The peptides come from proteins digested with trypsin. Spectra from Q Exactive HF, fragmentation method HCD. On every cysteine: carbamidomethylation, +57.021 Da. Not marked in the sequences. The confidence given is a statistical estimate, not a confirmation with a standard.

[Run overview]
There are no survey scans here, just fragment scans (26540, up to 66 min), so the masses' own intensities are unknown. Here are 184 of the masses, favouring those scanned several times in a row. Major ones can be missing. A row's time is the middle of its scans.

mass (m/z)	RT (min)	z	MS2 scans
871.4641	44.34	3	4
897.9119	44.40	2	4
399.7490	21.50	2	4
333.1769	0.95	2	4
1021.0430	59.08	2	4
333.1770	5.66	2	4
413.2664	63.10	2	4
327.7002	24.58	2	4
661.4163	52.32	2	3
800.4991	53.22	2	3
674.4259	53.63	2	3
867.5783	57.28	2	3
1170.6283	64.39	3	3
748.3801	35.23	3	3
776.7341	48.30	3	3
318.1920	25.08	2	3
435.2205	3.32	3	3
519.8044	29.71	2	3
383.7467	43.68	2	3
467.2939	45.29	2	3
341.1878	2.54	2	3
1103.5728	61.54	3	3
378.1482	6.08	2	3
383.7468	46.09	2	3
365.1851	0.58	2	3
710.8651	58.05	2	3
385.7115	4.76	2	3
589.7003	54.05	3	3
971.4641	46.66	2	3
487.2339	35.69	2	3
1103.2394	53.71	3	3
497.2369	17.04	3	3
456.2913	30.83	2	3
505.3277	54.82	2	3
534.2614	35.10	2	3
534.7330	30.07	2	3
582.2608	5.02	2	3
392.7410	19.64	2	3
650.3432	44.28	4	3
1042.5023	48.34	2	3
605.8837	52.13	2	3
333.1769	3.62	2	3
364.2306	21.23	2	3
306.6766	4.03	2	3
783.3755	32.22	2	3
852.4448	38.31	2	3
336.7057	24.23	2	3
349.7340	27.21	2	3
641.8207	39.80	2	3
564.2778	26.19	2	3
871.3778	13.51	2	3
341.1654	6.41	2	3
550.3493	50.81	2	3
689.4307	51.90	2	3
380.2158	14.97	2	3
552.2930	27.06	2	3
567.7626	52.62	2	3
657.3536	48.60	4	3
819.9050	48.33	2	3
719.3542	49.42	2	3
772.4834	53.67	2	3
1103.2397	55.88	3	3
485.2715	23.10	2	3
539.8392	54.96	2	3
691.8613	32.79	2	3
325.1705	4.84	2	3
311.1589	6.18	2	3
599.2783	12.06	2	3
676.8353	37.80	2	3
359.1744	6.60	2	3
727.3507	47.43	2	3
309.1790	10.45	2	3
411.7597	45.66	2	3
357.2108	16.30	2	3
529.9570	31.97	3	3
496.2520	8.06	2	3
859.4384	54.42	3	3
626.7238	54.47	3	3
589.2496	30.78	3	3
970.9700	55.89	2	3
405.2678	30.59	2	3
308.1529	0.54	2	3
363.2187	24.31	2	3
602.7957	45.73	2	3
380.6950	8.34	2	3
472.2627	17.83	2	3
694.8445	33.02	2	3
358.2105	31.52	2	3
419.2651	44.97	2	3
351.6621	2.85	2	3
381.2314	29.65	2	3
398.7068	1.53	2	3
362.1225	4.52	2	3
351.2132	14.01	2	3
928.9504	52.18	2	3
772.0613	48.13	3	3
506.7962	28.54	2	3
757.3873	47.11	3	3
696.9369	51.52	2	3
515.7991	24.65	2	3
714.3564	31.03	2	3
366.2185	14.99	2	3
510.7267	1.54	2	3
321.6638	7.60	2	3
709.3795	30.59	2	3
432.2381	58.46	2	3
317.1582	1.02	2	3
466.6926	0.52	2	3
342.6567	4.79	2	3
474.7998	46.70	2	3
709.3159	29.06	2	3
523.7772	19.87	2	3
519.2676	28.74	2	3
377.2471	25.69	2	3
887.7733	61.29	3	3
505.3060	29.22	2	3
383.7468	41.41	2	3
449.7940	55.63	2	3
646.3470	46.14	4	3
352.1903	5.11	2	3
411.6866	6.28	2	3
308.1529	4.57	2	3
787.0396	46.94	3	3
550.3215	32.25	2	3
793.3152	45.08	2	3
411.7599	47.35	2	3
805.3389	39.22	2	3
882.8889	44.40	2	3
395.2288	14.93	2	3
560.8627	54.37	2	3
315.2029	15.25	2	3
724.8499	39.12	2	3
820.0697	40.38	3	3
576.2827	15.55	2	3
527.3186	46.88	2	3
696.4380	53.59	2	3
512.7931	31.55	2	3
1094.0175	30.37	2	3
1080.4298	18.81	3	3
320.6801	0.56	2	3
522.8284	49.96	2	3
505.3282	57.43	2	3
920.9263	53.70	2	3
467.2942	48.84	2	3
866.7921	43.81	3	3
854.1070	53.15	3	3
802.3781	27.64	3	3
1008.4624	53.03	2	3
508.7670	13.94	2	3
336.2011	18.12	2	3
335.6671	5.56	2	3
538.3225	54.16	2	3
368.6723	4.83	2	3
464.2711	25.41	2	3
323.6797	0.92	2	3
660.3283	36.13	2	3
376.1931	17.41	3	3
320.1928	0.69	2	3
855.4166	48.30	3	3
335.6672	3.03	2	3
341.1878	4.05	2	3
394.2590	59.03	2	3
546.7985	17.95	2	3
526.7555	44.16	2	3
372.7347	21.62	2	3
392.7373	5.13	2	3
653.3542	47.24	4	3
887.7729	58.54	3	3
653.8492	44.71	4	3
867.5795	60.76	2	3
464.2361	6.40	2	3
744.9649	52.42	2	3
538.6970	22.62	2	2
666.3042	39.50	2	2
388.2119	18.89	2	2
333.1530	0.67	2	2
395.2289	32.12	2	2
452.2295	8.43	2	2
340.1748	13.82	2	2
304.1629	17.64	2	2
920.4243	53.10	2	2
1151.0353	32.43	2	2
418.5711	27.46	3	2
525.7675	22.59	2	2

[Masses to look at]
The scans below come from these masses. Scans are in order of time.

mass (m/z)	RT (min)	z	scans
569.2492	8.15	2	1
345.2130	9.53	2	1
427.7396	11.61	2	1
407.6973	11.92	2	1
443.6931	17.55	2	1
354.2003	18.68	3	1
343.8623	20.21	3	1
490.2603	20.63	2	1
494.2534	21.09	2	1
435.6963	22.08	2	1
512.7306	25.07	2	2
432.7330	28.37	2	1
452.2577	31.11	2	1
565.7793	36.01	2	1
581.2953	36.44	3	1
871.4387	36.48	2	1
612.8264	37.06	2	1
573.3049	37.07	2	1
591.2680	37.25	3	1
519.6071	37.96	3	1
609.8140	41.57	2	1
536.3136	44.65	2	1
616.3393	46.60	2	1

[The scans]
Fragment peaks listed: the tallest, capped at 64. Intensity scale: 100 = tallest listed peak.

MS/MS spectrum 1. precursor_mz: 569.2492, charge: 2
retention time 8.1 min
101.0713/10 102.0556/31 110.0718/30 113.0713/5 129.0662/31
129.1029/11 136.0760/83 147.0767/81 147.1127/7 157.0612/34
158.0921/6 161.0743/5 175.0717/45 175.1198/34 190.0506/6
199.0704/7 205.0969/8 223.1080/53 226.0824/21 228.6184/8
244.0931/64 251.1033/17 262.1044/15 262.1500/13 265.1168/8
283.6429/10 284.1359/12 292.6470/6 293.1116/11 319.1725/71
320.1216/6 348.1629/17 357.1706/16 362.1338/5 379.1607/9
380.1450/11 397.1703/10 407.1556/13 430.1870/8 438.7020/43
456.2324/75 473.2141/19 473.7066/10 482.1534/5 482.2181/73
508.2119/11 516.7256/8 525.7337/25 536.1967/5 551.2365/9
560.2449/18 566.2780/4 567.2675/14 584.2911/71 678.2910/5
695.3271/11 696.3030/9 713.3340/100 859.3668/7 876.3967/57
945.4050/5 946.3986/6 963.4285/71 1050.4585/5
Best hit: SSSYEQHGSR
Probability correct: 99%
Explained peaks:
| m/z | ion |
|---|---|
| 175.12 | y1+ |
| 262.15 | y2+ |
| 319.17 | y3+ |
| 456.23 | y4+ |
| 584.29 | y5+ |
| 292.65 | y5++ |
| 713.33 | y6+ |
| 357.17 | y6++ |
| 876.40 | y7+ |
| 438.70 | y7++ |
| 963.43 | y8+ |
| 482.22 | y8++ |
| 1050.46 | y9+ |
| 525.73 | y9++ |
| 175.07 | b2+ |
| 262.10 | b3+ |
| 158.09 | y1-NH3+ |
| 566.28 | y5-H2O+ |
| 567.27 | y5-NH3+ |
| 283.64 | y5-H2O++ |
| 284.14 | y5-NH3++ |
| 695.33 | y6-H2O+ |
| 696.30 | y6-NH3+ |
| 348.16 | y6-H2O++ |
| 859.37 | y7-NH3+ |
| 430.19 | y7-NH3++ |
| 946.40 | y8-NH3+ |
| 473.21 | y8-H2O++ |
| 473.71 | y8-NH3++ |
| 516.73 | y9-H2O++ |
| 157.06 | b2-H2O+ |
| 244.09 | b3-H2O+ |
| 407.16 | b4-H2O+ |
| 536.20 | b5-H2O+ |
| 147.08 | a2+ |
| 560.24 | precursor-H2O++ |
| 223.11 | int SY-CO |
| 251.10 | int SY |
| 265.12 | int YE-CO |
| 293.11 | int YE |
| 362.13 | int SYE-H2O |
| 380.15 | int SYE |
| 101.07 | Q immonium |
| 102.06 | E immonium |
| 110.07 | H immonium |
| 136.08 | Y immonium |

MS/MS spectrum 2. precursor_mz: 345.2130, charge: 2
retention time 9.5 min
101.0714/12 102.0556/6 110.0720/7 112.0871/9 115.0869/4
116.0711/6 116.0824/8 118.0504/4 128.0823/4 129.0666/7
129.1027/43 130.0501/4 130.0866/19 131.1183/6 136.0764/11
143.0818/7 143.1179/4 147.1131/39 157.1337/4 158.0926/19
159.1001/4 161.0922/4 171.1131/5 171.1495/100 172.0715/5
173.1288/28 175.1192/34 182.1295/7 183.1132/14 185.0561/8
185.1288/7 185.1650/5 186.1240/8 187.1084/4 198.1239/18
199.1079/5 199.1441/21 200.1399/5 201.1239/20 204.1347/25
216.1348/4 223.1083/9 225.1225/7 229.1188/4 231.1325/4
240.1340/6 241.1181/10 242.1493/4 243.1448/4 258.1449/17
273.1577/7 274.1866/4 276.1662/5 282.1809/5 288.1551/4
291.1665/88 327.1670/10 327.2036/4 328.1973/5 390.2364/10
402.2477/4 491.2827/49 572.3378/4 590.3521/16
Best hit: VVTVSGK
Probability correct: 99%
Explained peaks:
| m/z | ion |
|---|---|
| 147.11 | y1+ |
| 204.13 | y2+ |
| 291.17 | y3+ |
| 390.24 | y4+ |
| 491.28 | y5+ |
| 590.35 | y6+ |
| 199.14 | b2+ |
| 129.10 | y1-H2O+ |
| 130.09 | y1-NH3+ |
| 186.12 | y2-H2O+ |
| 187.11 | y2-NH3+ |
| 273.16 | y3-H2O+ |
| 572.34 | y6-H2O+ |
| 282.18 | b3-H2O+ |
| 171.15 | a2+ |
| 173.13 | int VT-CO |
| 183.11 | int VT-H2O |
| 201.12 | int VT |
| 288.16 | int TVS |

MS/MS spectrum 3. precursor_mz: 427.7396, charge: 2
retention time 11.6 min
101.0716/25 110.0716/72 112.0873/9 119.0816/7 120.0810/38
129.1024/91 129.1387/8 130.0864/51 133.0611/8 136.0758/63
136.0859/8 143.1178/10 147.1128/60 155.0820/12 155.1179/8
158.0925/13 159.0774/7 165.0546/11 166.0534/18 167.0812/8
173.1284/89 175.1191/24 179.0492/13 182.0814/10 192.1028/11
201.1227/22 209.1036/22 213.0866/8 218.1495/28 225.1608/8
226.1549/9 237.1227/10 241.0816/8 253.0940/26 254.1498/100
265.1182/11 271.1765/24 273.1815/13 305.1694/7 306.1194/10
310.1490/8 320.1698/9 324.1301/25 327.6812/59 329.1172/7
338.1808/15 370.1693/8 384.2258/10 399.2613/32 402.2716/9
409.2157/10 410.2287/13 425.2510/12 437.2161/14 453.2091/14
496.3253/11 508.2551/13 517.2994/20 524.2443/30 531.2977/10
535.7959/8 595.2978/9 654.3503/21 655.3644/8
Best hit: SLHDAIAK
Probability correct: 99%
Explained peaks:
| m/z | ion |
|---|---|
| 147.11 | y1+ |
| 218.15 | y2+ |
| 402.27 | y4+ |
| 517.30 | y5+ |
| 654.35 | y6+ |
| 327.68 | y6++ |
| 384.23 | y7++ |
| 201.12 | b2+ |
| 338.18 | b3+ |
| 453.21 | b4+ |
| 524.24 | b5+ |
| 129.10 | y1-H2O+ |
| 130.09 | y1-NH3+ |
| 320.17 | b3-H2O+ |
| 173.13 | a2+ |
| 324.13 | int HDA |
| 437.22 | int LHDA |
| 110.07 | H immonium |

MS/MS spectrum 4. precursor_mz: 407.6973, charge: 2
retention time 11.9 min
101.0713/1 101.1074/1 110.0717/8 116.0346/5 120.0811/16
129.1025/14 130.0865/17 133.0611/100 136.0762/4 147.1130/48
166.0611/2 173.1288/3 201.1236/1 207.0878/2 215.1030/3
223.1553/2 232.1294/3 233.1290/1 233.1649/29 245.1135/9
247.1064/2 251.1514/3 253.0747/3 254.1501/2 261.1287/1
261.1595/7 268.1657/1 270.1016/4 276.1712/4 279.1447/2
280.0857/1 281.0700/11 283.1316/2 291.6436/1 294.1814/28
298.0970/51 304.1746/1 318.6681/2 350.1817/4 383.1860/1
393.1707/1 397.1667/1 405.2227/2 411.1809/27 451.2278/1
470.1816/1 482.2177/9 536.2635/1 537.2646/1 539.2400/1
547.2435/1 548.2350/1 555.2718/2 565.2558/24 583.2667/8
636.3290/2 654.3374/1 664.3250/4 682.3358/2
Best hit: CHIATVN
Probability correct: 98%
Explained peaks:
| m/z | ion |
|---|---|
| 133.06 | y1+ |
| 232.13 | y2+ |
| 298.10 | b2+ |
| 411.18 | b3+ |
| 482.22 | b4+ |
| 583.27 | b5+ |
| 682.34 | b6+ |
| 116.03 | y1-NH3+ |
| 215.10 | y2-NH3+ |
| 280.09 | b2-H2O+ |
| 393.17 | b3-H2O+ |
| 565.26 | b5-H2O+ |
| 283.13 | b5-H2O++ |
| 664.33 | b6-H2O+ |
| 270.10 | a2+ |
| 383.19 | a3+ |
| 555.27 | a5+ |
| 654.34 | a6+ |
| 173.13 | int TV-CO |
| 201.12 | int TV |
| 223.16 | int HI-CO |
| 251.15 | int HI |
| 110.07 | H immonium |

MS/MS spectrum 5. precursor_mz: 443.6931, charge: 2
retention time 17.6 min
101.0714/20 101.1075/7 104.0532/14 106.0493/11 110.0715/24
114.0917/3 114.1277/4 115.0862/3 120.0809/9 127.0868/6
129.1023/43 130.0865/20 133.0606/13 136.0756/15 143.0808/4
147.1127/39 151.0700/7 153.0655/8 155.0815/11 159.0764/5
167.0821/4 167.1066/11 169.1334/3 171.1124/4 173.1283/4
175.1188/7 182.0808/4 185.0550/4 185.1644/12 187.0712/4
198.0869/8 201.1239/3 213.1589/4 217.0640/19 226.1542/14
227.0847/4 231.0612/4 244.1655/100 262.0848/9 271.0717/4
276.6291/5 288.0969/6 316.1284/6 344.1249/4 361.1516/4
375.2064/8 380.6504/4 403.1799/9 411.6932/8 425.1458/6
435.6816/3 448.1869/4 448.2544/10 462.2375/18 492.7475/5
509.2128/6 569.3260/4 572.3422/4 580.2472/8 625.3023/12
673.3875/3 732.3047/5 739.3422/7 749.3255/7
Best hit: M(ox)NYSMPK
Probability correct: 99%
Explained peaks:
| m/z | ion |
|---|---|
| 147.11 | y1+ |
| 244.17 | y2+ |
| 375.21 | y3+ |
| 462.24 | y4+ |
| 625.30 | y5+ |
| 739.34 | y6+ |
| 262.08 | b2+ |
| 425.15 | b3+ |
| 129.10 | y1-H2O+ |
| 130.09 | y1-NH3+ |
| 226.15 | y2-H2O+ |
| 198.09 | b2-CH4SO+ |
| 361.15 | b3-CH4SO+ |
| 411.69 | precursor-CH4SO++ |
| 101.11 | K immonium |
| 104.05 | M immonium |
| 136.08 | Y immonium |

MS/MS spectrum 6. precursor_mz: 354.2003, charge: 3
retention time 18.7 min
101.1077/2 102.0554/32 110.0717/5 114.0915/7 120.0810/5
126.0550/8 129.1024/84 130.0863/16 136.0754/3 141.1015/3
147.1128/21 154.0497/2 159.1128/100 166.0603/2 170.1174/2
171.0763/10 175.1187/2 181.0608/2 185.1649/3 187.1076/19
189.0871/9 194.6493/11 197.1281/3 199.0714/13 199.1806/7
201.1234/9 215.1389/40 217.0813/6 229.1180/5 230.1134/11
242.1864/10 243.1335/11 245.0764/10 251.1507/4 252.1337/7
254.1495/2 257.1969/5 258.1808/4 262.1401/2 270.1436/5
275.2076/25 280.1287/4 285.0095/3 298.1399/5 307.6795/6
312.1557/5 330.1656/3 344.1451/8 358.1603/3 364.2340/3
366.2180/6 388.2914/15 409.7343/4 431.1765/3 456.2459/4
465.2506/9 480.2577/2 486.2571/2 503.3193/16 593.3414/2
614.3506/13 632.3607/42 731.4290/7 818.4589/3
Best hit: LESVEDLKK
Probability correct: 99%
Explained peaks:
| m/z | ion |
|---|---|
| 147.11 | y1+ |
| 275.21 | y2+ |
| 388.29 | y3+ |
| 194.65 | y3++ |
| 503.32 | y4+ |
| 632.36 | y5+ |
| 731.43 | y6+ |
| 366.22 | y6++ |
| 818.46 | y7+ |
| 409.73 | y7++ |
| 243.13 | b2+ |
| 330.17 | b3+ |
| 129.10 | y1-H2O+ |
| 130.09 | y1-NH3+ |
| 257.20 | y2-H2O+ |
| 258.18 | y2-NH3+ |
| 614.35 | y5-H2O+ |
| 307.68 | y5-H2O++ |
| 465.25 | y8-H2O++ |
| 312.16 | b3-H2O+ |
| 215.14 | a2+ |
| 344.15 | int VED |
| 358.16 | int EDL |
| 431.18 | int SVED |
| 486.26 | int EDLK |
| 101.11 | K immonium |
| 102.06 | E immonium |

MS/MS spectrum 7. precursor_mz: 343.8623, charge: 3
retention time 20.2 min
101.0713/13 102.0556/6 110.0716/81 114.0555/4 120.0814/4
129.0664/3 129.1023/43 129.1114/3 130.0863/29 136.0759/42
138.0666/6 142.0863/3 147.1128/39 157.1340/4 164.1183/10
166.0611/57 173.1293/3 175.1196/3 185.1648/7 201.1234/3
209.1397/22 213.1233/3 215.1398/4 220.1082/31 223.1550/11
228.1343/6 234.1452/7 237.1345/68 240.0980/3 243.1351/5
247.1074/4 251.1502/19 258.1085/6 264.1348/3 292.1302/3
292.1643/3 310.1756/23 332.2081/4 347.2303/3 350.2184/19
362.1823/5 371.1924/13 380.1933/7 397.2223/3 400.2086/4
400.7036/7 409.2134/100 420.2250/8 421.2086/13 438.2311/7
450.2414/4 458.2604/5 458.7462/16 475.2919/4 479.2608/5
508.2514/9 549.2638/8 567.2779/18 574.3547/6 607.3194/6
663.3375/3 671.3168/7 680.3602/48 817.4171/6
Best hit: IVHLEQYK
Probability correct: 99%
Explained peaks:
| m/z | ion |
|---|---|
| 147.11 | y1+ |
| 310.18 | y2+ |
| 438.23 | y3+ |
| 567.28 | y4+ |
| 680.36 | y5+ |
| 817.42 | y6+ |
| 409.21 | y6++ |
| 458.75 | y7++ |
| 350.22 | b3+ |
| 129.10 | y1-H2O+ |
| 130.09 | y1-NH3+ |
| 292.16 | y2-H2O+ |
| 420.23 | y3-H2O+ |
| 421.21 | y3-NH3+ |
| 549.26 | y4-H2O+ |
| 663.34 | y5-NH3+ |
| 400.21 | y6-H2O++ |
| 400.70 | y6-NH3++ |
| 332.21 | b3-H2O+ |
| 185.16 | a2+ |
| 209.14 | int VH-CO |
| 215.14 | int LE-CO |
| 223.16 | int HL-CO |
| 237.13 | int VH |
| 240.10 | int EQ-H2O |
| 243.14 | int LE |
| 251.15 | int HL |
| 258.11 | int EQ |
| 264.13 | int QY-CO |
| 292.13 | int QY |
| 362.18 | int HLE-H2O |
| 371.19 | int LEQ |
| 380.19 | int HLE |
| 479.26 | int VHLE |
| 508.25 | int HLEQ |
| 101.07 | Q immonium |
| 102.06 | E immonium |
| 110.07 | H immonium |
| 136.08 | Y immonium |

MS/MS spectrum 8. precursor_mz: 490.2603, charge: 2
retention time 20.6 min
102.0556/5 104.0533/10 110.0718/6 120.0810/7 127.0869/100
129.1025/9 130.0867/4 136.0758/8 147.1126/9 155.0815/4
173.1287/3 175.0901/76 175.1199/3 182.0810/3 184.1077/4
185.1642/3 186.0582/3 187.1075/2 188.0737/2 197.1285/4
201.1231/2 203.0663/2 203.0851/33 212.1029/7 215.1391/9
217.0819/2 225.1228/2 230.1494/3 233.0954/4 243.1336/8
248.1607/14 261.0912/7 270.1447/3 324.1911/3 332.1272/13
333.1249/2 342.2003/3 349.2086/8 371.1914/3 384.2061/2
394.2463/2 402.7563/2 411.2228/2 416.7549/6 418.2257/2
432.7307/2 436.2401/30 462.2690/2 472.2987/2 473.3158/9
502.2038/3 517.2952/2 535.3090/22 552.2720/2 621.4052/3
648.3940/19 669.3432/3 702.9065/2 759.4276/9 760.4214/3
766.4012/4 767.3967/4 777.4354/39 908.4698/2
Best hit: AMEIVSTTK
Probability correct: 99%
Explained peaks:
| m/z | ion |
|---|---|
| 147.11 | y1+ |
| 248.16 | y2+ |
| 349.21 | y3+ |
| 436.24 | y4+ |
| 535.31 | y5+ |
| 648.39 | y6+ |
| 777.44 | y7+ |
| 908.47 | y8+ |
| 203.09 | b2+ |
| 332.13 | b3+ |
| 129.10 | y1-H2O+ |
| 130.09 | y1-NH3+ |
| 230.15 | y2-H2O+ |
| 418.23 | y4-H2O+ |
| 517.30 | y5-H2O+ |
| 759.43 | y7-H2O+ |
| 175.09 | a2+ |
| 187.11 | int VS |
| 215.14 | int EI-CO |
| 225.12 | int EI-H2O |
| 233.10 | int ME-CO |
| 243.13 | int EI |
| 261.09 | int ME |
| 324.19 | int EIV-H2O |
| 342.20 | int EIV |
| 102.06 | E immonium |
| 104.05 | M immonium |

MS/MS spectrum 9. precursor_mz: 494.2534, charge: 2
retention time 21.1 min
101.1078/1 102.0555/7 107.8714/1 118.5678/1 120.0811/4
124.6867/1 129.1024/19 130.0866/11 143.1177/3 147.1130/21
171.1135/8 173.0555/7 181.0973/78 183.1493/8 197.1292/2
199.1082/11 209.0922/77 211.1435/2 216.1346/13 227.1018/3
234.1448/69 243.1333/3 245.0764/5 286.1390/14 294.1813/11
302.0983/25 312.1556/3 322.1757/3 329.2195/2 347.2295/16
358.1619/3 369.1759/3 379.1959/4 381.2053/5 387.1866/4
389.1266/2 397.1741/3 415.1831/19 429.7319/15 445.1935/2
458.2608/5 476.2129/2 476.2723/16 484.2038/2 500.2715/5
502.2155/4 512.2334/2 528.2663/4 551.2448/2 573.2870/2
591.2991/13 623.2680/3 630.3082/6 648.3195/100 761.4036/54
Best hit: EPLGDEISK
Probability correct: 99%
Explained peaks:
| m/z | ion |
|---|---|
| 147.11 | y1+ |
| 234.14 | y2+ |
| 347.23 | y3+ |
| 476.27 | y4+ |
| 591.30 | y5+ |
| 648.32 | y6+ |
| 761.40 | y7+ |
| 381.21 | y7++ |
| 429.73 | y8++ |
| 227.10 | b2+ |
| 512.23 | b5+ |
| 129.10 | y1-H2O+ |
| 130.09 | y1-NH3+ |
| 216.13 | y2-H2O+ |
| 329.22 | y3-H2O+ |
| 458.26 | y4-H2O+ |
| 573.29 | y5-H2O+ |
| 630.31 | y6-H2O+ |
| 209.09 | b2-H2O+ |
| 322.18 | b3-H2O+ |
| 379.20 | b4-H2O+ |
| 623.27 | b6-H2O+ |
| 102.06 | a1+ |
| 199.11 | a2+ |
| 143.12 | int LG-CO |
| 171.11 | int LG |
| 173.06 | int GD |
| 183.15 | int PL-CO |
| 211.14 | int PL |
| 243.13 | int EI |
| 245.08 | int DE |
| 286.14 | int LGD |
| 302.10 | int GDE |
| 358.16 | int DEI |
| 415.18 | int LGDE |
| 445.19 | int DEIS |
| 101.11 | K immonium |

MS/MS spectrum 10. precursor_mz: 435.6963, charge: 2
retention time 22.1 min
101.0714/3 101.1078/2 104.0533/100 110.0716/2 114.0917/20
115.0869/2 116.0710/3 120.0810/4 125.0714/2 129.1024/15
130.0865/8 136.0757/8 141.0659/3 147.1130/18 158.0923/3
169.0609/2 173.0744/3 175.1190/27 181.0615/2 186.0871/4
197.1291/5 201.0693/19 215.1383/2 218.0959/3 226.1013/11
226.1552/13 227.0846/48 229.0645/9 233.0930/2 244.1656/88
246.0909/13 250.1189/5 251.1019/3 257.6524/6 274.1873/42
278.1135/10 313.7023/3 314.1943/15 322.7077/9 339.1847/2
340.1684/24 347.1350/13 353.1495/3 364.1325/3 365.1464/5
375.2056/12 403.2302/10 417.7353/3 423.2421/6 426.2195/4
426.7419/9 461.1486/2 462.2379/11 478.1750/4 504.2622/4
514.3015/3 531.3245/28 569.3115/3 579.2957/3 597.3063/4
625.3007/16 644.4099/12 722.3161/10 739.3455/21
Relative to scan 5, the neutral mass is about 15.99 Da lighter. The peaks in common include scan 5's y1+, y2+, y3+, y4+, y5+ and y6+. Shifted by that mass: scan 5's b2+ to 246.09.
Best hit: MNYSMPK
Probability correct: 99%
Explained peaks:
| m/z | ion |
|---|---|
| 147.11 | y1+ |
| 244.17 | y2+ |
| 375.21 | y3+ |
| 462.24 | y4+ |
| 625.30 | y5+ |
| 739.35 | y6+ |
| 246.09 | b2+ |
| 129.10 | y1-H2O+ |
| 130.09 | y1-NH3+ |
| 226.16 | y2-H2O+ |
| 722.32 | y6-NH3+ |
| 229.06 | b2-NH3+ |
| 478.18 | b4-H2O+ |
| 218.10 | a2+ |
| 233.09 | int YS-H2O |
| 250.12 | int NY-CO |
| 251.10 | int YS |
| 278.11 | int NY |
| 347.14 | int NYS-H2O |
| 365.15 | int NYS |
| 101.11 | K immonium |
| 104.05 | M immonium |
| 136.08 | Y immonium |

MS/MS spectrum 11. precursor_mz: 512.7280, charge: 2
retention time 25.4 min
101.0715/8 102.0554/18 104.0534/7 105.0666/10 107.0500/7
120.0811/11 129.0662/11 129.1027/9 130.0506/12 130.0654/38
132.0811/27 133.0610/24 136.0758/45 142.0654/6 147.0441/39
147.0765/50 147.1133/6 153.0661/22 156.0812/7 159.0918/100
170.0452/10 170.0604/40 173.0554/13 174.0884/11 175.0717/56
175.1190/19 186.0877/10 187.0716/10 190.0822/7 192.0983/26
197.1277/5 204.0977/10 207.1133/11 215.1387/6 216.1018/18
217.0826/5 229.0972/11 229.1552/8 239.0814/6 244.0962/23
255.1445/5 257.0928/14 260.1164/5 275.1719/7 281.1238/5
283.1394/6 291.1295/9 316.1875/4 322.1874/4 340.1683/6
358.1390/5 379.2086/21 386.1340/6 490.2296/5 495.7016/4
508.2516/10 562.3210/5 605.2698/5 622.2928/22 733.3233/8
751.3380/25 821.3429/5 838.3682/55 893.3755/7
Best hit: WSENEGFR
Probability correct: 99%
Explained peaks:
| m/z | ion |
|---|---|
| 175.12 | y1+ |
| 322.19 | y2+ |
| 379.21 | y3+ |
| 508.25 | y4+ |
| 622.29 | y5+ |
| 751.34 | y6+ |
| 838.37 | y7+ |
| 605.27 | y5-NH3+ |
| 733.32 | y6-H2O+ |
| 821.34 | y7-NH3+ |
| 102.06 | E immonium |
| 120.08 | F immonium |
| 159.09 | W immonium |

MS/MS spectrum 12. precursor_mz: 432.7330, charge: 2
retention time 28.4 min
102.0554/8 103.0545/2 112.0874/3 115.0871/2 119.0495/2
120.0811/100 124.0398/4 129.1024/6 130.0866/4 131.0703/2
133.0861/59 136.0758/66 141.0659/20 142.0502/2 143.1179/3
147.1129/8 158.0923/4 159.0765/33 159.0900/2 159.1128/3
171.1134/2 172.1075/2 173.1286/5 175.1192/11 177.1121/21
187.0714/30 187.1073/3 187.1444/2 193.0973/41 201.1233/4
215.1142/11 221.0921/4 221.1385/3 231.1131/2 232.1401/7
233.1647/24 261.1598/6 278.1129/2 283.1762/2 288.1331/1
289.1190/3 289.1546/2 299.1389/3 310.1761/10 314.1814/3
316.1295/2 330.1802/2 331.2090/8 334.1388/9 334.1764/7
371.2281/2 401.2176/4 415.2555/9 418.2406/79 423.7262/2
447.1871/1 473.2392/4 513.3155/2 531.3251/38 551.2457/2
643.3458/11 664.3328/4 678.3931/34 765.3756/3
Best hit: GEFISVGR
Probability correct: 99%
Explained peaks:
| m/z | ion |
|---|---|
| 175.12 | y1+ |
| 232.14 | y2+ |
| 331.21 | y3+ |
| 418.24 | y4+ |
| 531.33 | y5+ |
| 678.39 | y6+ |
| 187.07 | b2+ |
| 334.14 | b3+ |
| 158.09 | y1-NH3+ |
| 215.11 | y2-NH3+ |
| 314.18 | y3-NH3+ |
| 401.22 | y4-NH3+ |
| 513.32 | y5-H2O+ |
| 316.13 | b3-H2O+ |
| 159.08 | a2+ |
| 423.73 | precursor-H2O++ |
| 159.11 | int SV-CO |
| 173.13 | int IS-CO |
| 187.11 | int SV |
| 201.12 | int IS |
| 233.16 | int FI-CO |
| 261.16 | int FI |
| 102.06 | E immonium |
| 112.09 | R-NH3 immonium |
| 120.08 | F immonium |

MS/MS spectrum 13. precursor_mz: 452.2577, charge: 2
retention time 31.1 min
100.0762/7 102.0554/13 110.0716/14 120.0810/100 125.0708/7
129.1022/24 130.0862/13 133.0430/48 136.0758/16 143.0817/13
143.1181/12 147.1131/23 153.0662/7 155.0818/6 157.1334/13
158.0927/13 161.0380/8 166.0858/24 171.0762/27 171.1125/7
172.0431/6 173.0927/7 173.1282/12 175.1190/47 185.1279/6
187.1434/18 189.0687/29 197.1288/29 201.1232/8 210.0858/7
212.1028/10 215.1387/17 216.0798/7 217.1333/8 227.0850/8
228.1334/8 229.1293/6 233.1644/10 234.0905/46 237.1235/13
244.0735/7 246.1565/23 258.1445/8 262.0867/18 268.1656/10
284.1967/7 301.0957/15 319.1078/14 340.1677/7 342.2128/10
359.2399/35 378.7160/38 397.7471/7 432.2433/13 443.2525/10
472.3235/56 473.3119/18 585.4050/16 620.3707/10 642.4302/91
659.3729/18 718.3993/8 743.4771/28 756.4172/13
Best hit: CTGLLLAR
Probability correct: 99%
Explained peaks:
| m/z | ion |
|---|---|
| 175.12 | y1+ |
| 246.16 | y2+ |
| 359.24 | y3+ |
| 472.32 | y4+ |
| 585.41 | y5+ |
| 642.43 | y6+ |
| 743.48 | y7+ |
| 262.09 | b2+ |
| 319.11 | b3+ |
| 158.09 | y1-NH3+ |
| 229.13 | y2-NH3+ |
| 342.21 | y3-NH3+ |
| 244.07 | b2-H2O+ |
| 301.10 | b3-H2O+ |
| 133.04 | a1+ |
| 234.09 | a2+ |
| 443.25 | precursor-H2O++ |
| 143.12 | int GL-CO |
| 157.13 | int LA-CO |
| 171.11 | int GL |
| 185.13 | int LA |
| 284.20 | int GLL |

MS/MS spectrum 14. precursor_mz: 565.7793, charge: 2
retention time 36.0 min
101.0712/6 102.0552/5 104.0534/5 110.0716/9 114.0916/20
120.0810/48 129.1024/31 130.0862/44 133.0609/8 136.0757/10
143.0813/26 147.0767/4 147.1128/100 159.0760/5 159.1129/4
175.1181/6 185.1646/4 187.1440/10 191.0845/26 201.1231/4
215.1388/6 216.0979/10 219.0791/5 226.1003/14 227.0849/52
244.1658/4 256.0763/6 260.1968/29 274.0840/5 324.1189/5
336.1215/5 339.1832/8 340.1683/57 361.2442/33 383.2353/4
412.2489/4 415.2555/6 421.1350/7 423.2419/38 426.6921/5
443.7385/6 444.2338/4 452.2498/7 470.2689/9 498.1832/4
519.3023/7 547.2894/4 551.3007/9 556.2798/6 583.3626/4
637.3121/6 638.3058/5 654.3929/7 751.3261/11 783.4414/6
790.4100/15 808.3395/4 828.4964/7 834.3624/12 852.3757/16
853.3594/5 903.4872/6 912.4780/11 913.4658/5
Best hit: SMEEAISHVK
Probability correct: 99%
Explained peaks:
| m/z | ion |
|---|---|
| 147.11 | y1+ |
| 383.24 | y3+ |
| 470.27 | y4+ |
| 583.36 | y5+ |
| 654.39 | y6+ |
| 783.44 | y7+ |
| 912.48 | y8+ |
| 219.08 | b2+ |
| 129.10 | y1-H2O+ |
| 130.09 | y1-NH3+ |
| 191.08 | a2+ |
| 102.06 | E immonium |
| 104.05 | M immonium |
| 110.07 | H immonium |

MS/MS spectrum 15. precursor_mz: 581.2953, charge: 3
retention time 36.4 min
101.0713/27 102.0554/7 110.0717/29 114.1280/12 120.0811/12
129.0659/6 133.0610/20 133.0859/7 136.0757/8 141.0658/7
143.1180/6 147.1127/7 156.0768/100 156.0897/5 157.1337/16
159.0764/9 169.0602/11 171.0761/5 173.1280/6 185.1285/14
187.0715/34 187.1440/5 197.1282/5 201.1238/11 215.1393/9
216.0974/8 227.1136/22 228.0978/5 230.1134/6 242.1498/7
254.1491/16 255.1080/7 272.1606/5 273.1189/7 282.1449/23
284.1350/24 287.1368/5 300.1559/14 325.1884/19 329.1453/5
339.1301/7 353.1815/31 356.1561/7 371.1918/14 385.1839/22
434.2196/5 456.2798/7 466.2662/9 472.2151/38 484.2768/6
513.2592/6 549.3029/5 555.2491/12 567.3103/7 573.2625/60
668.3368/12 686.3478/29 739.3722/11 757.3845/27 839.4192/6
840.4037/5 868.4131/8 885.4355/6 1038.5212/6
Best hit: EGLALTNGTQALTSTGAH
Probability correct: 99%
Explained peaks:
| m/z | ion |
|---|---|
| 156.08 | y1+ |
| 227.11 | y2+ |
| 284.14 | y3+ |
| 385.18 | y4+ |
| 472.22 | y5+ |
| 573.26 | y6+ |
| 287.14 | y6++ |
| 686.35 | y7+ |
| 757.38 | y8+ |
| 885.44 | y9+ |
| 187.07 | b2+ |
| 300.16 | b3+ |
| 371.19 | b4+ |
| 484.28 | b5+ |
| 555.25 | y6-H2O+ |
| 668.34 | y7-H2O+ |
| 868.41 | y9-NH3+ |
| 434.22 | y9-H2O++ |
| 513.26 | y11-H2O++ |
| 169.06 | b2-H2O+ |
| 282.14 | b3-H2O+ |
| 353.18 | b4-H2O+ |
| 466.27 | b5-H2O+ |
| 567.31 | b6-H2O+ |
| 839.42 | b9-H2O+ |
| 840.40 | b9-NH3+ |
| 1038.52 | b11-H2O+ |
| 102.06 | a1+ |
| 159.08 | a2+ |
| 272.16 | a3+ |
| 456.28 | a5+ |
| 129.07 | int GA |
| 157.13 | int LA-CO |
| 185.13 | int LA |
| 187.14 | int LT-CO |
| 197.13 | int LT-H2O |
| 215.14 | int LT |
| 216.10 | int TN |
| 230.11 | int TQ |
| 242.15 | int GLA |
| 255.11 | int TNG-H2O |
| 273.12 | int TNG |
| 101.07 | Q immonium |
| 110.07 | H immonium |

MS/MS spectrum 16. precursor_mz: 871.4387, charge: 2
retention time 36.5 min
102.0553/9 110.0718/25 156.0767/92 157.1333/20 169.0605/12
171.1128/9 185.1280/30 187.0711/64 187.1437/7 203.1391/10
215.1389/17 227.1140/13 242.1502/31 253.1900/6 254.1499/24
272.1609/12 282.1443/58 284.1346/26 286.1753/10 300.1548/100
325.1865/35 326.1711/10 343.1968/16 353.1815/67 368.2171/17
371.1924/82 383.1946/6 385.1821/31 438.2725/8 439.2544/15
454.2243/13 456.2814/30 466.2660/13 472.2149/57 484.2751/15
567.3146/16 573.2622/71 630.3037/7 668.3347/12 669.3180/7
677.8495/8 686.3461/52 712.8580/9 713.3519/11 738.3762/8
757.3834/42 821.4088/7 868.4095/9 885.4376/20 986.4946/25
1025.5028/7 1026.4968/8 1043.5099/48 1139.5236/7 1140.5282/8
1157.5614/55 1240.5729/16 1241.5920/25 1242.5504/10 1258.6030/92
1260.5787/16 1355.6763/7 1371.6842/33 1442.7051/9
The same neutral mass as scan 15, at another charge and at about the same time. The peaks in common include scan 15's y2+, y3+, y4+, y5+, y6+, y7+, y8+ and y9+.
Best hit: EGLALTNGTQALTSTGAH
Probability correct: 99%
Explained peaks:
| m/z | ion |
|---|---|
| 156.08 | y1+ |
| 227.11 | y2+ |
| 284.13 | y3+ |
| 385.18 | y4+ |
| 472.21 | y5+ |
| 573.26 | y6+ |
| 686.35 | y7+ |
| 757.38 | y8+ |
| 885.44 | y9+ |
| 986.49 | y10+ |
| 1043.51 | y11+ |
| 1157.56 | y12+ |
| 1258.60 | y13+ |
| 1371.68 | y14+ |
| 187.07 | b2+ |
| 300.15 | b3+ |
| 371.19 | b4+ |
| 484.28 | b5+ |
| 668.33 | y7-H2O+ |
| 868.41 | y9-NH3+ |
| 1025.50 | y11-H2O+ |
| 1140.53 | y12-NH3+ |
| 712.86 | y15-H2O++ |
| 713.35 | y15-NH3++ |
| 169.06 | b2-H2O+ |
| 282.14 | b3-H2O+ |
| 353.18 | b4-H2O+ |
| 466.27 | b5-H2O+ |
| 567.31 | b6-H2O+ |
| 738.38 | b8-H2O+ |
| 102.06 | a1+ |
| 272.16 | a3+ |
| 343.20 | a4+ |
| 456.28 | a5+ |
| 157.13 | int LA-CO |
| 171.11 | int GL |
| 185.13 | int LA |
| 187.14 | int LT-CO |
| 215.14 | int LT |
| 242.15 | int GLA |
| 286.18 | int ALT |
| 110.07 | H immonium |

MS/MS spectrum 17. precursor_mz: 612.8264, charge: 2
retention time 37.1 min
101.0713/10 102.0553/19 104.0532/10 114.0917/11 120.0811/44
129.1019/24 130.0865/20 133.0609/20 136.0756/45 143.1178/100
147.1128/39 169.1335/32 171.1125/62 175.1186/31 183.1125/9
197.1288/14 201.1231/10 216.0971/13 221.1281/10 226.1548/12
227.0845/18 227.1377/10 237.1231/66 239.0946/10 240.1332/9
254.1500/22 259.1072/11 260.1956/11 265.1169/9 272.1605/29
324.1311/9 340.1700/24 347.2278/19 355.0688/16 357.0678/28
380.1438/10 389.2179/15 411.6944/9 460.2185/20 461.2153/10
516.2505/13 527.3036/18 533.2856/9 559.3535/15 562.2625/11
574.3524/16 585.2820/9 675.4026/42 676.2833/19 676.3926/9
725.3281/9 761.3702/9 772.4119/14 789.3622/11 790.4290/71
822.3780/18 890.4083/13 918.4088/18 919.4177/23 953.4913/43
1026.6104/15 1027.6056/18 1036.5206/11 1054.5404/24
Best hit: GLTYDTGGLSLK
Probability correct: 99%
Explained peaks:
| m/z | ion |
|---|---|
| 147.11 | y1+ |
| 260.20 | y2+ |
| 347.23 | y3+ |
| 574.35 | y6+ |
| 675.40 | y7+ |
| 790.43 | y8+ |
| 953.49 | y9+ |
| 1054.54 | y10+ |
| 171.11 | b2+ |
| 272.16 | b3+ |
| 129.10 | y1-H2O+ |
| 130.09 | y1-NH3+ |
| 772.41 | y8-H2O+ |
| 1036.52 | y10-H2O+ |
| 254.15 | b3-H2O+ |
| 143.12 | a2+ |
| 183.11 | int LS-H2O |
| 201.12 | int LS |
| 216.10 | int TGG |
| 237.12 | int TY-CO |
| 265.12 | int TY |
| 380.14 | int TYD |
| 136.08 | Y immonium |

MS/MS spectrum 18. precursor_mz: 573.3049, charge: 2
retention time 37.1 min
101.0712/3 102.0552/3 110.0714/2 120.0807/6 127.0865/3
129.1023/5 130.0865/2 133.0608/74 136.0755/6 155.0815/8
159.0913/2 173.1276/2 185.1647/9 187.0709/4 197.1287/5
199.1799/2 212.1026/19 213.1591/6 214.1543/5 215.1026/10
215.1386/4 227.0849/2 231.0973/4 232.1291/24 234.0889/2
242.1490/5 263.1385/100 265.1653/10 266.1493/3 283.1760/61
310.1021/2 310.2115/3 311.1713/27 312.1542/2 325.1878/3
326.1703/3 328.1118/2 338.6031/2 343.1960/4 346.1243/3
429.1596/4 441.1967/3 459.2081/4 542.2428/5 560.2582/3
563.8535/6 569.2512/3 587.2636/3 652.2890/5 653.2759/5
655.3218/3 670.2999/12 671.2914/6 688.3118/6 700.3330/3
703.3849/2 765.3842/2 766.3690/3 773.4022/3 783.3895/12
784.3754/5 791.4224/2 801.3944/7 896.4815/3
Best hit: QLTEDTIIVN
Probability correct: 99%
Explained peaks:
| m/z | ion |
|---|---|
| 133.06 | y1+ |
| 232.13 | y2+ |
| 242.15 | b2+ |
| 343.20 | b3+ |
| 587.26 | b5+ |
| 688.31 | b6+ |
| 801.39 | b7+ |
| 215.10 | y2-NH3+ |
| 325.19 | b3-H2O+ |
| 326.17 | b3-NH3+ |
| 569.25 | b5-H2O+ |
| 670.30 | b6-H2O+ |
| 671.29 | b6-NH3+ |
| 783.39 | b7-H2O+ |
| 784.38 | b7-NH3+ |
| 101.07 | a1+ |
| 214.15 | a2+ |
| 773.40 | a7+ |
| 328.11 | int TED-H2O |
| 346.12 | int TED |
| 459.21 | int LTED |
| 102.06 | E immonium |

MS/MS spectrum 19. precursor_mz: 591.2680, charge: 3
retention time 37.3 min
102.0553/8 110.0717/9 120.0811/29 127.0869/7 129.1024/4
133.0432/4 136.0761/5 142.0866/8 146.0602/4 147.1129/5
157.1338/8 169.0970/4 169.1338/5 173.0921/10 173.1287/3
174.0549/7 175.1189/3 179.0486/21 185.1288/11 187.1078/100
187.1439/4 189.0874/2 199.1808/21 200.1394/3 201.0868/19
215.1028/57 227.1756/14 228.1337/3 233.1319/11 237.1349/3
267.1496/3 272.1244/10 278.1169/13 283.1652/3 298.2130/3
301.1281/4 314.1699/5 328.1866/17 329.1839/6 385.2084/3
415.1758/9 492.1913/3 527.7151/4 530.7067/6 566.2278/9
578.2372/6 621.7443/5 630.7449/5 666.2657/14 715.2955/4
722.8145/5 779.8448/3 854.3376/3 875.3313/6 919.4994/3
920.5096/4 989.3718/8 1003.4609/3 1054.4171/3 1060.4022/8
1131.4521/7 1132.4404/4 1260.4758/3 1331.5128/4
Best hit: DVLLAEAANCHYHVC
Probability correct: 99%
Explained peaks:
| m/z | ion |
|---|---|
| 179.05 | y1+ |
| 278.12 | y2+ |
| 415.18 | y3+ |
| 578.24 | y4+ |
| 715.30 | y5+ |
| 875.33 | y6+ |
| 989.37 | y7+ |
| 1060.40 | y8+ |
| 530.71 | y8++ |
| 1131.45 | y9+ |
| 566.23 | y9++ |
| 1260.48 | y10+ |
| 630.74 | y10++ |
| 1331.51 | y11+ |
| 666.27 | y11++ |
| 722.81 | y12++ |
| 215.10 | b2+ |
| 328.19 | b3+ |
| 621.74 | y10-H2O++ |
| 187.11 | a2+ |
| 157.13 | int LA-CO |
| 173.09 | int AE-CO |
| 185.13 | int LA |
| 199.18 | int LL-CO |
| 201.09 | int AE |
| 227.18 | int LL |
| 237.13 | int HV |
| 272.12 | int AEA |
| 298.21 | int LLA |
| 301.13 | int HY |
| 314.17 | int LAE |
| 385.21 | int LAEA |
| 102.06 | E immonium |
| 110.07 | H immonium |
| 133.04 | C(cam) immonium |
| 136.08 | Y immonium |

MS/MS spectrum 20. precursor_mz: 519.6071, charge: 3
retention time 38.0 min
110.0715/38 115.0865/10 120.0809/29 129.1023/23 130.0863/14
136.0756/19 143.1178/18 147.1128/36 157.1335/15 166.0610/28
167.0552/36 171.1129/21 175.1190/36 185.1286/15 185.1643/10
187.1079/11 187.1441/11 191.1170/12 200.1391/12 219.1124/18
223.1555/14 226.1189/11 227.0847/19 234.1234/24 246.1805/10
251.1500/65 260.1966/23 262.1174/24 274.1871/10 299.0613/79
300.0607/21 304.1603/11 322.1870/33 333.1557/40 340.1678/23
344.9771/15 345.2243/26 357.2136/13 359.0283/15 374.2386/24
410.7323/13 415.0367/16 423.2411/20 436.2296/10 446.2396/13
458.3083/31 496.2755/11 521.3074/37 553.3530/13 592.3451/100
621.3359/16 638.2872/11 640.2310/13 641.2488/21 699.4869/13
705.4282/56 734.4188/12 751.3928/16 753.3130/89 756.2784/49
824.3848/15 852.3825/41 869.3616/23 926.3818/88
Best hit: IHANSDDVIAFNLK
Probability correct: 99%
Explained peaks:
| m/z | ion |
|---|---|
| 147.11 | y1+ |
| 260.20 | y2+ |
| 374.24 | y3+ |
| 521.31 | y4+ |
| 592.35 | y5+ |
| 705.43 | y6+ |
| 251.15 | b2+ |
| 322.19 | b3+ |
| 436.23 | b4+ |
| 638.29 | b6+ |
| 753.31 | b7+ |
| 852.38 | b8+ |
| 129.10 | y1-H2O+ |
| 130.09 | y1-NH3+ |
| 357.21 | y3-NH3+ |
| 223.16 | a2+ |
| 824.38 | a8+ |
| 333.16 | int AFN |
| 446.24 | int IAFN |
| 110.07 | H immonium |
| 120.08 | F immonium |

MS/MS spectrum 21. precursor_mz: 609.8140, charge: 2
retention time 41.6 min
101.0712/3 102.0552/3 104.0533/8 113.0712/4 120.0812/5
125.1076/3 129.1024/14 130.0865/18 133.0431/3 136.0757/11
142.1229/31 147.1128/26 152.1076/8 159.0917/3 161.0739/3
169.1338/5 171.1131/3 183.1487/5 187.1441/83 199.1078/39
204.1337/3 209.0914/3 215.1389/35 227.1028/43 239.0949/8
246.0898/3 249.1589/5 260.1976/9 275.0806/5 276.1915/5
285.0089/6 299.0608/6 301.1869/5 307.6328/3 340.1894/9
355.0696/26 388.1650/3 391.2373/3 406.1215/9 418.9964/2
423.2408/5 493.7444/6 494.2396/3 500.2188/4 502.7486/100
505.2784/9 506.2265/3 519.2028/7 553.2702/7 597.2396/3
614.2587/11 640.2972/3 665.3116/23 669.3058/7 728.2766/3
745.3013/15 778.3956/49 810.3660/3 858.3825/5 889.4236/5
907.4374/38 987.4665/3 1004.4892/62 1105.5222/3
Best hit: ITPELCNMLK
Probability correct: 99%
Explained peaks:
| m/z | ion |
|---|---|
| 147.11 | y1+ |
| 260.20 | y2+ |
| 391.24 | y3+ |
| 505.28 | y4+ |
| 665.31 | y5+ |
| 778.40 | y6+ |
| 907.44 | y7+ |
| 1004.49 | y8+ |
| 502.75 | y8++ |
| 553.27 | y9++ |
| 215.14 | b2+ |
| 129.10 | y1-H2O+ |
| 130.09 | y1-NH3+ |
| 889.42 | y7-H2O+ |
| 987.47 | y8-NH3+ |
| 493.74 | y8-H2O++ |
| 494.24 | y8-NH3++ |
| 187.14 | a2+ |
| 171.11 | int TP-CO |
| 199.11 | int TP |
| 209.09 | int PE-H2O |
| 227.10 | int PE |
| 246.09 | int NM |
| 275.08 | int CN |
| 340.19 | int PEL |
| 388.17 | int LCN |
| 406.12 | int CNM |
| 500.22 | int PELC |
| 519.20 | int LCNM |
| 614.26 | int PELCN |
| 745.30 | int PELCNM |
| 102.06 | E immonium |
| 104.05 | M immonium |
| 133.04 | C(cam) immonium |

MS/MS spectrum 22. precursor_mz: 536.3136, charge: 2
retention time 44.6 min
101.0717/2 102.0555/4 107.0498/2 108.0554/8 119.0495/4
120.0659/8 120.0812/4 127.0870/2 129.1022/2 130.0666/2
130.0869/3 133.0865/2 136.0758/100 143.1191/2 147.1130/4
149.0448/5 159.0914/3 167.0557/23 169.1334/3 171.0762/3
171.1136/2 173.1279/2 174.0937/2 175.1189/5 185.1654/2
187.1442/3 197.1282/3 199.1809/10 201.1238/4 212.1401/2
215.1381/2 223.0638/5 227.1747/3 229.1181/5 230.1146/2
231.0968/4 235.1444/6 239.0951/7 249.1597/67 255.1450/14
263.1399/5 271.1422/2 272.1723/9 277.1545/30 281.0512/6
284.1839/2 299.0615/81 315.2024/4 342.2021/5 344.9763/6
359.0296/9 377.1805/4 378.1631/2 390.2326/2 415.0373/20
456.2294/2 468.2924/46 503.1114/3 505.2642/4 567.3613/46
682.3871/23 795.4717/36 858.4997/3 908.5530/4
Best hit: YLLDVPVPR
Probability correct: 99%
Explained peaks:
| m/z | ion |
|---|---|
| 175.12 | y1+ |
| 272.17 | y2+ |
| 468.29 | y4+ |
| 567.36 | y5+ |
| 284.18 | y5++ |
| 682.39 | y6+ |
| 795.47 | y7+ |
| 908.55 | y8+ |
| 277.15 | b2+ |
| 505.26 | b4+ |
| 255.15 | y2-NH3+ |
| 249.16 | a2+ |
| 169.13 | int VP-CO |
| 197.13 | int VP |
| 199.18 | int LL-CO |
| 201.12 | int LD-CO |
| 227.17 | int LL |
| 229.12 | int LD |
| 342.20 | int LLD |
| 136.08 | Y immonium |

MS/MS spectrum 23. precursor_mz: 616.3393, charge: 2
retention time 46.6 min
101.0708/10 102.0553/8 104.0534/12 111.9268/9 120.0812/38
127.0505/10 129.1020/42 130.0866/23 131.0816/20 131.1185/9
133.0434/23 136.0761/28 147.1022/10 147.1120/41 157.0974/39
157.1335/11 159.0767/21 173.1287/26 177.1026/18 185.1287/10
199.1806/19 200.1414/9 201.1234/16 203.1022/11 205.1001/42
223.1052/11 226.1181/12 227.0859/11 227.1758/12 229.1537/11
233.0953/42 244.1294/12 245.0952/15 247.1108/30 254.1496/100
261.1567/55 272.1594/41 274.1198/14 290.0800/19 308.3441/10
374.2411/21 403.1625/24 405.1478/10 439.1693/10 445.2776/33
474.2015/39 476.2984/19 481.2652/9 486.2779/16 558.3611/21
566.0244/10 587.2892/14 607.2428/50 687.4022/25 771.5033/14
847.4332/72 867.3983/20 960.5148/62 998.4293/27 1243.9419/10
Best hit: ASILCELALNK
Probability correct: 99%
Explained peaks:
| m/z | ion |
|---|---|
| 147.11 | y1+ |
| 261.16 | y2+ |
| 374.24 | y3+ |
| 445.28 | y4+ |
| 558.36 | y5+ |
| 687.40 | y6+ |
| 847.43 | y7+ |
| 960.51 | y8+ |
| 159.08 | b2+ |
| 272.16 | b3+ |
| 129.10 | y1-H2O+ |
| 130.09 | y1-NH3+ |
| 244.13 | y2-NH3+ |
| 254.15 | b3-H2O+ |
| 131.08 | a2+ |
| 403.16 | int LCE |
| 474.20 | int CELA |
| 102.06 | E immonium |
| 133.04 | C(cam) immonium |

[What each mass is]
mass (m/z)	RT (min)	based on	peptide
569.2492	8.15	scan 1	SSSYEQHGSR
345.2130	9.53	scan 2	VVTVSGK
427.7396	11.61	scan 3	SLHDAIAK
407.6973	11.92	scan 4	CHIATVN
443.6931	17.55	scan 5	M(ox)NYSMPK
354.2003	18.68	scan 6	LESVEDLKK
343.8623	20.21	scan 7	IVHLEQYK
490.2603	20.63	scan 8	AMEIVSTTK
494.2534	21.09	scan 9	EPLGDEISK
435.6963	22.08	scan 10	MNYSMPK
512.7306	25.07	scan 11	WSENEGFR
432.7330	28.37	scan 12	GEFISVGR
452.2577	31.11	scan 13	CTGLLLAR
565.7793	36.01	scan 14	SMEEAISHVK
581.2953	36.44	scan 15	EGLALTNGTQALTSTGAH
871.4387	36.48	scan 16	EGLALTNGTQALTSTGAH
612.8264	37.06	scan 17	GLTYDTGGLSLK
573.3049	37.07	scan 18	QLTEDTIIVN
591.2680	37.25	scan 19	DVLLAEAANCHYHVC
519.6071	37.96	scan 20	IHANSDDVIAFNLK
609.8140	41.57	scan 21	ITPELCNMLK
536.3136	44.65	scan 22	YLLDVPVPR
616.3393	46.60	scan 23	ASILCELALNK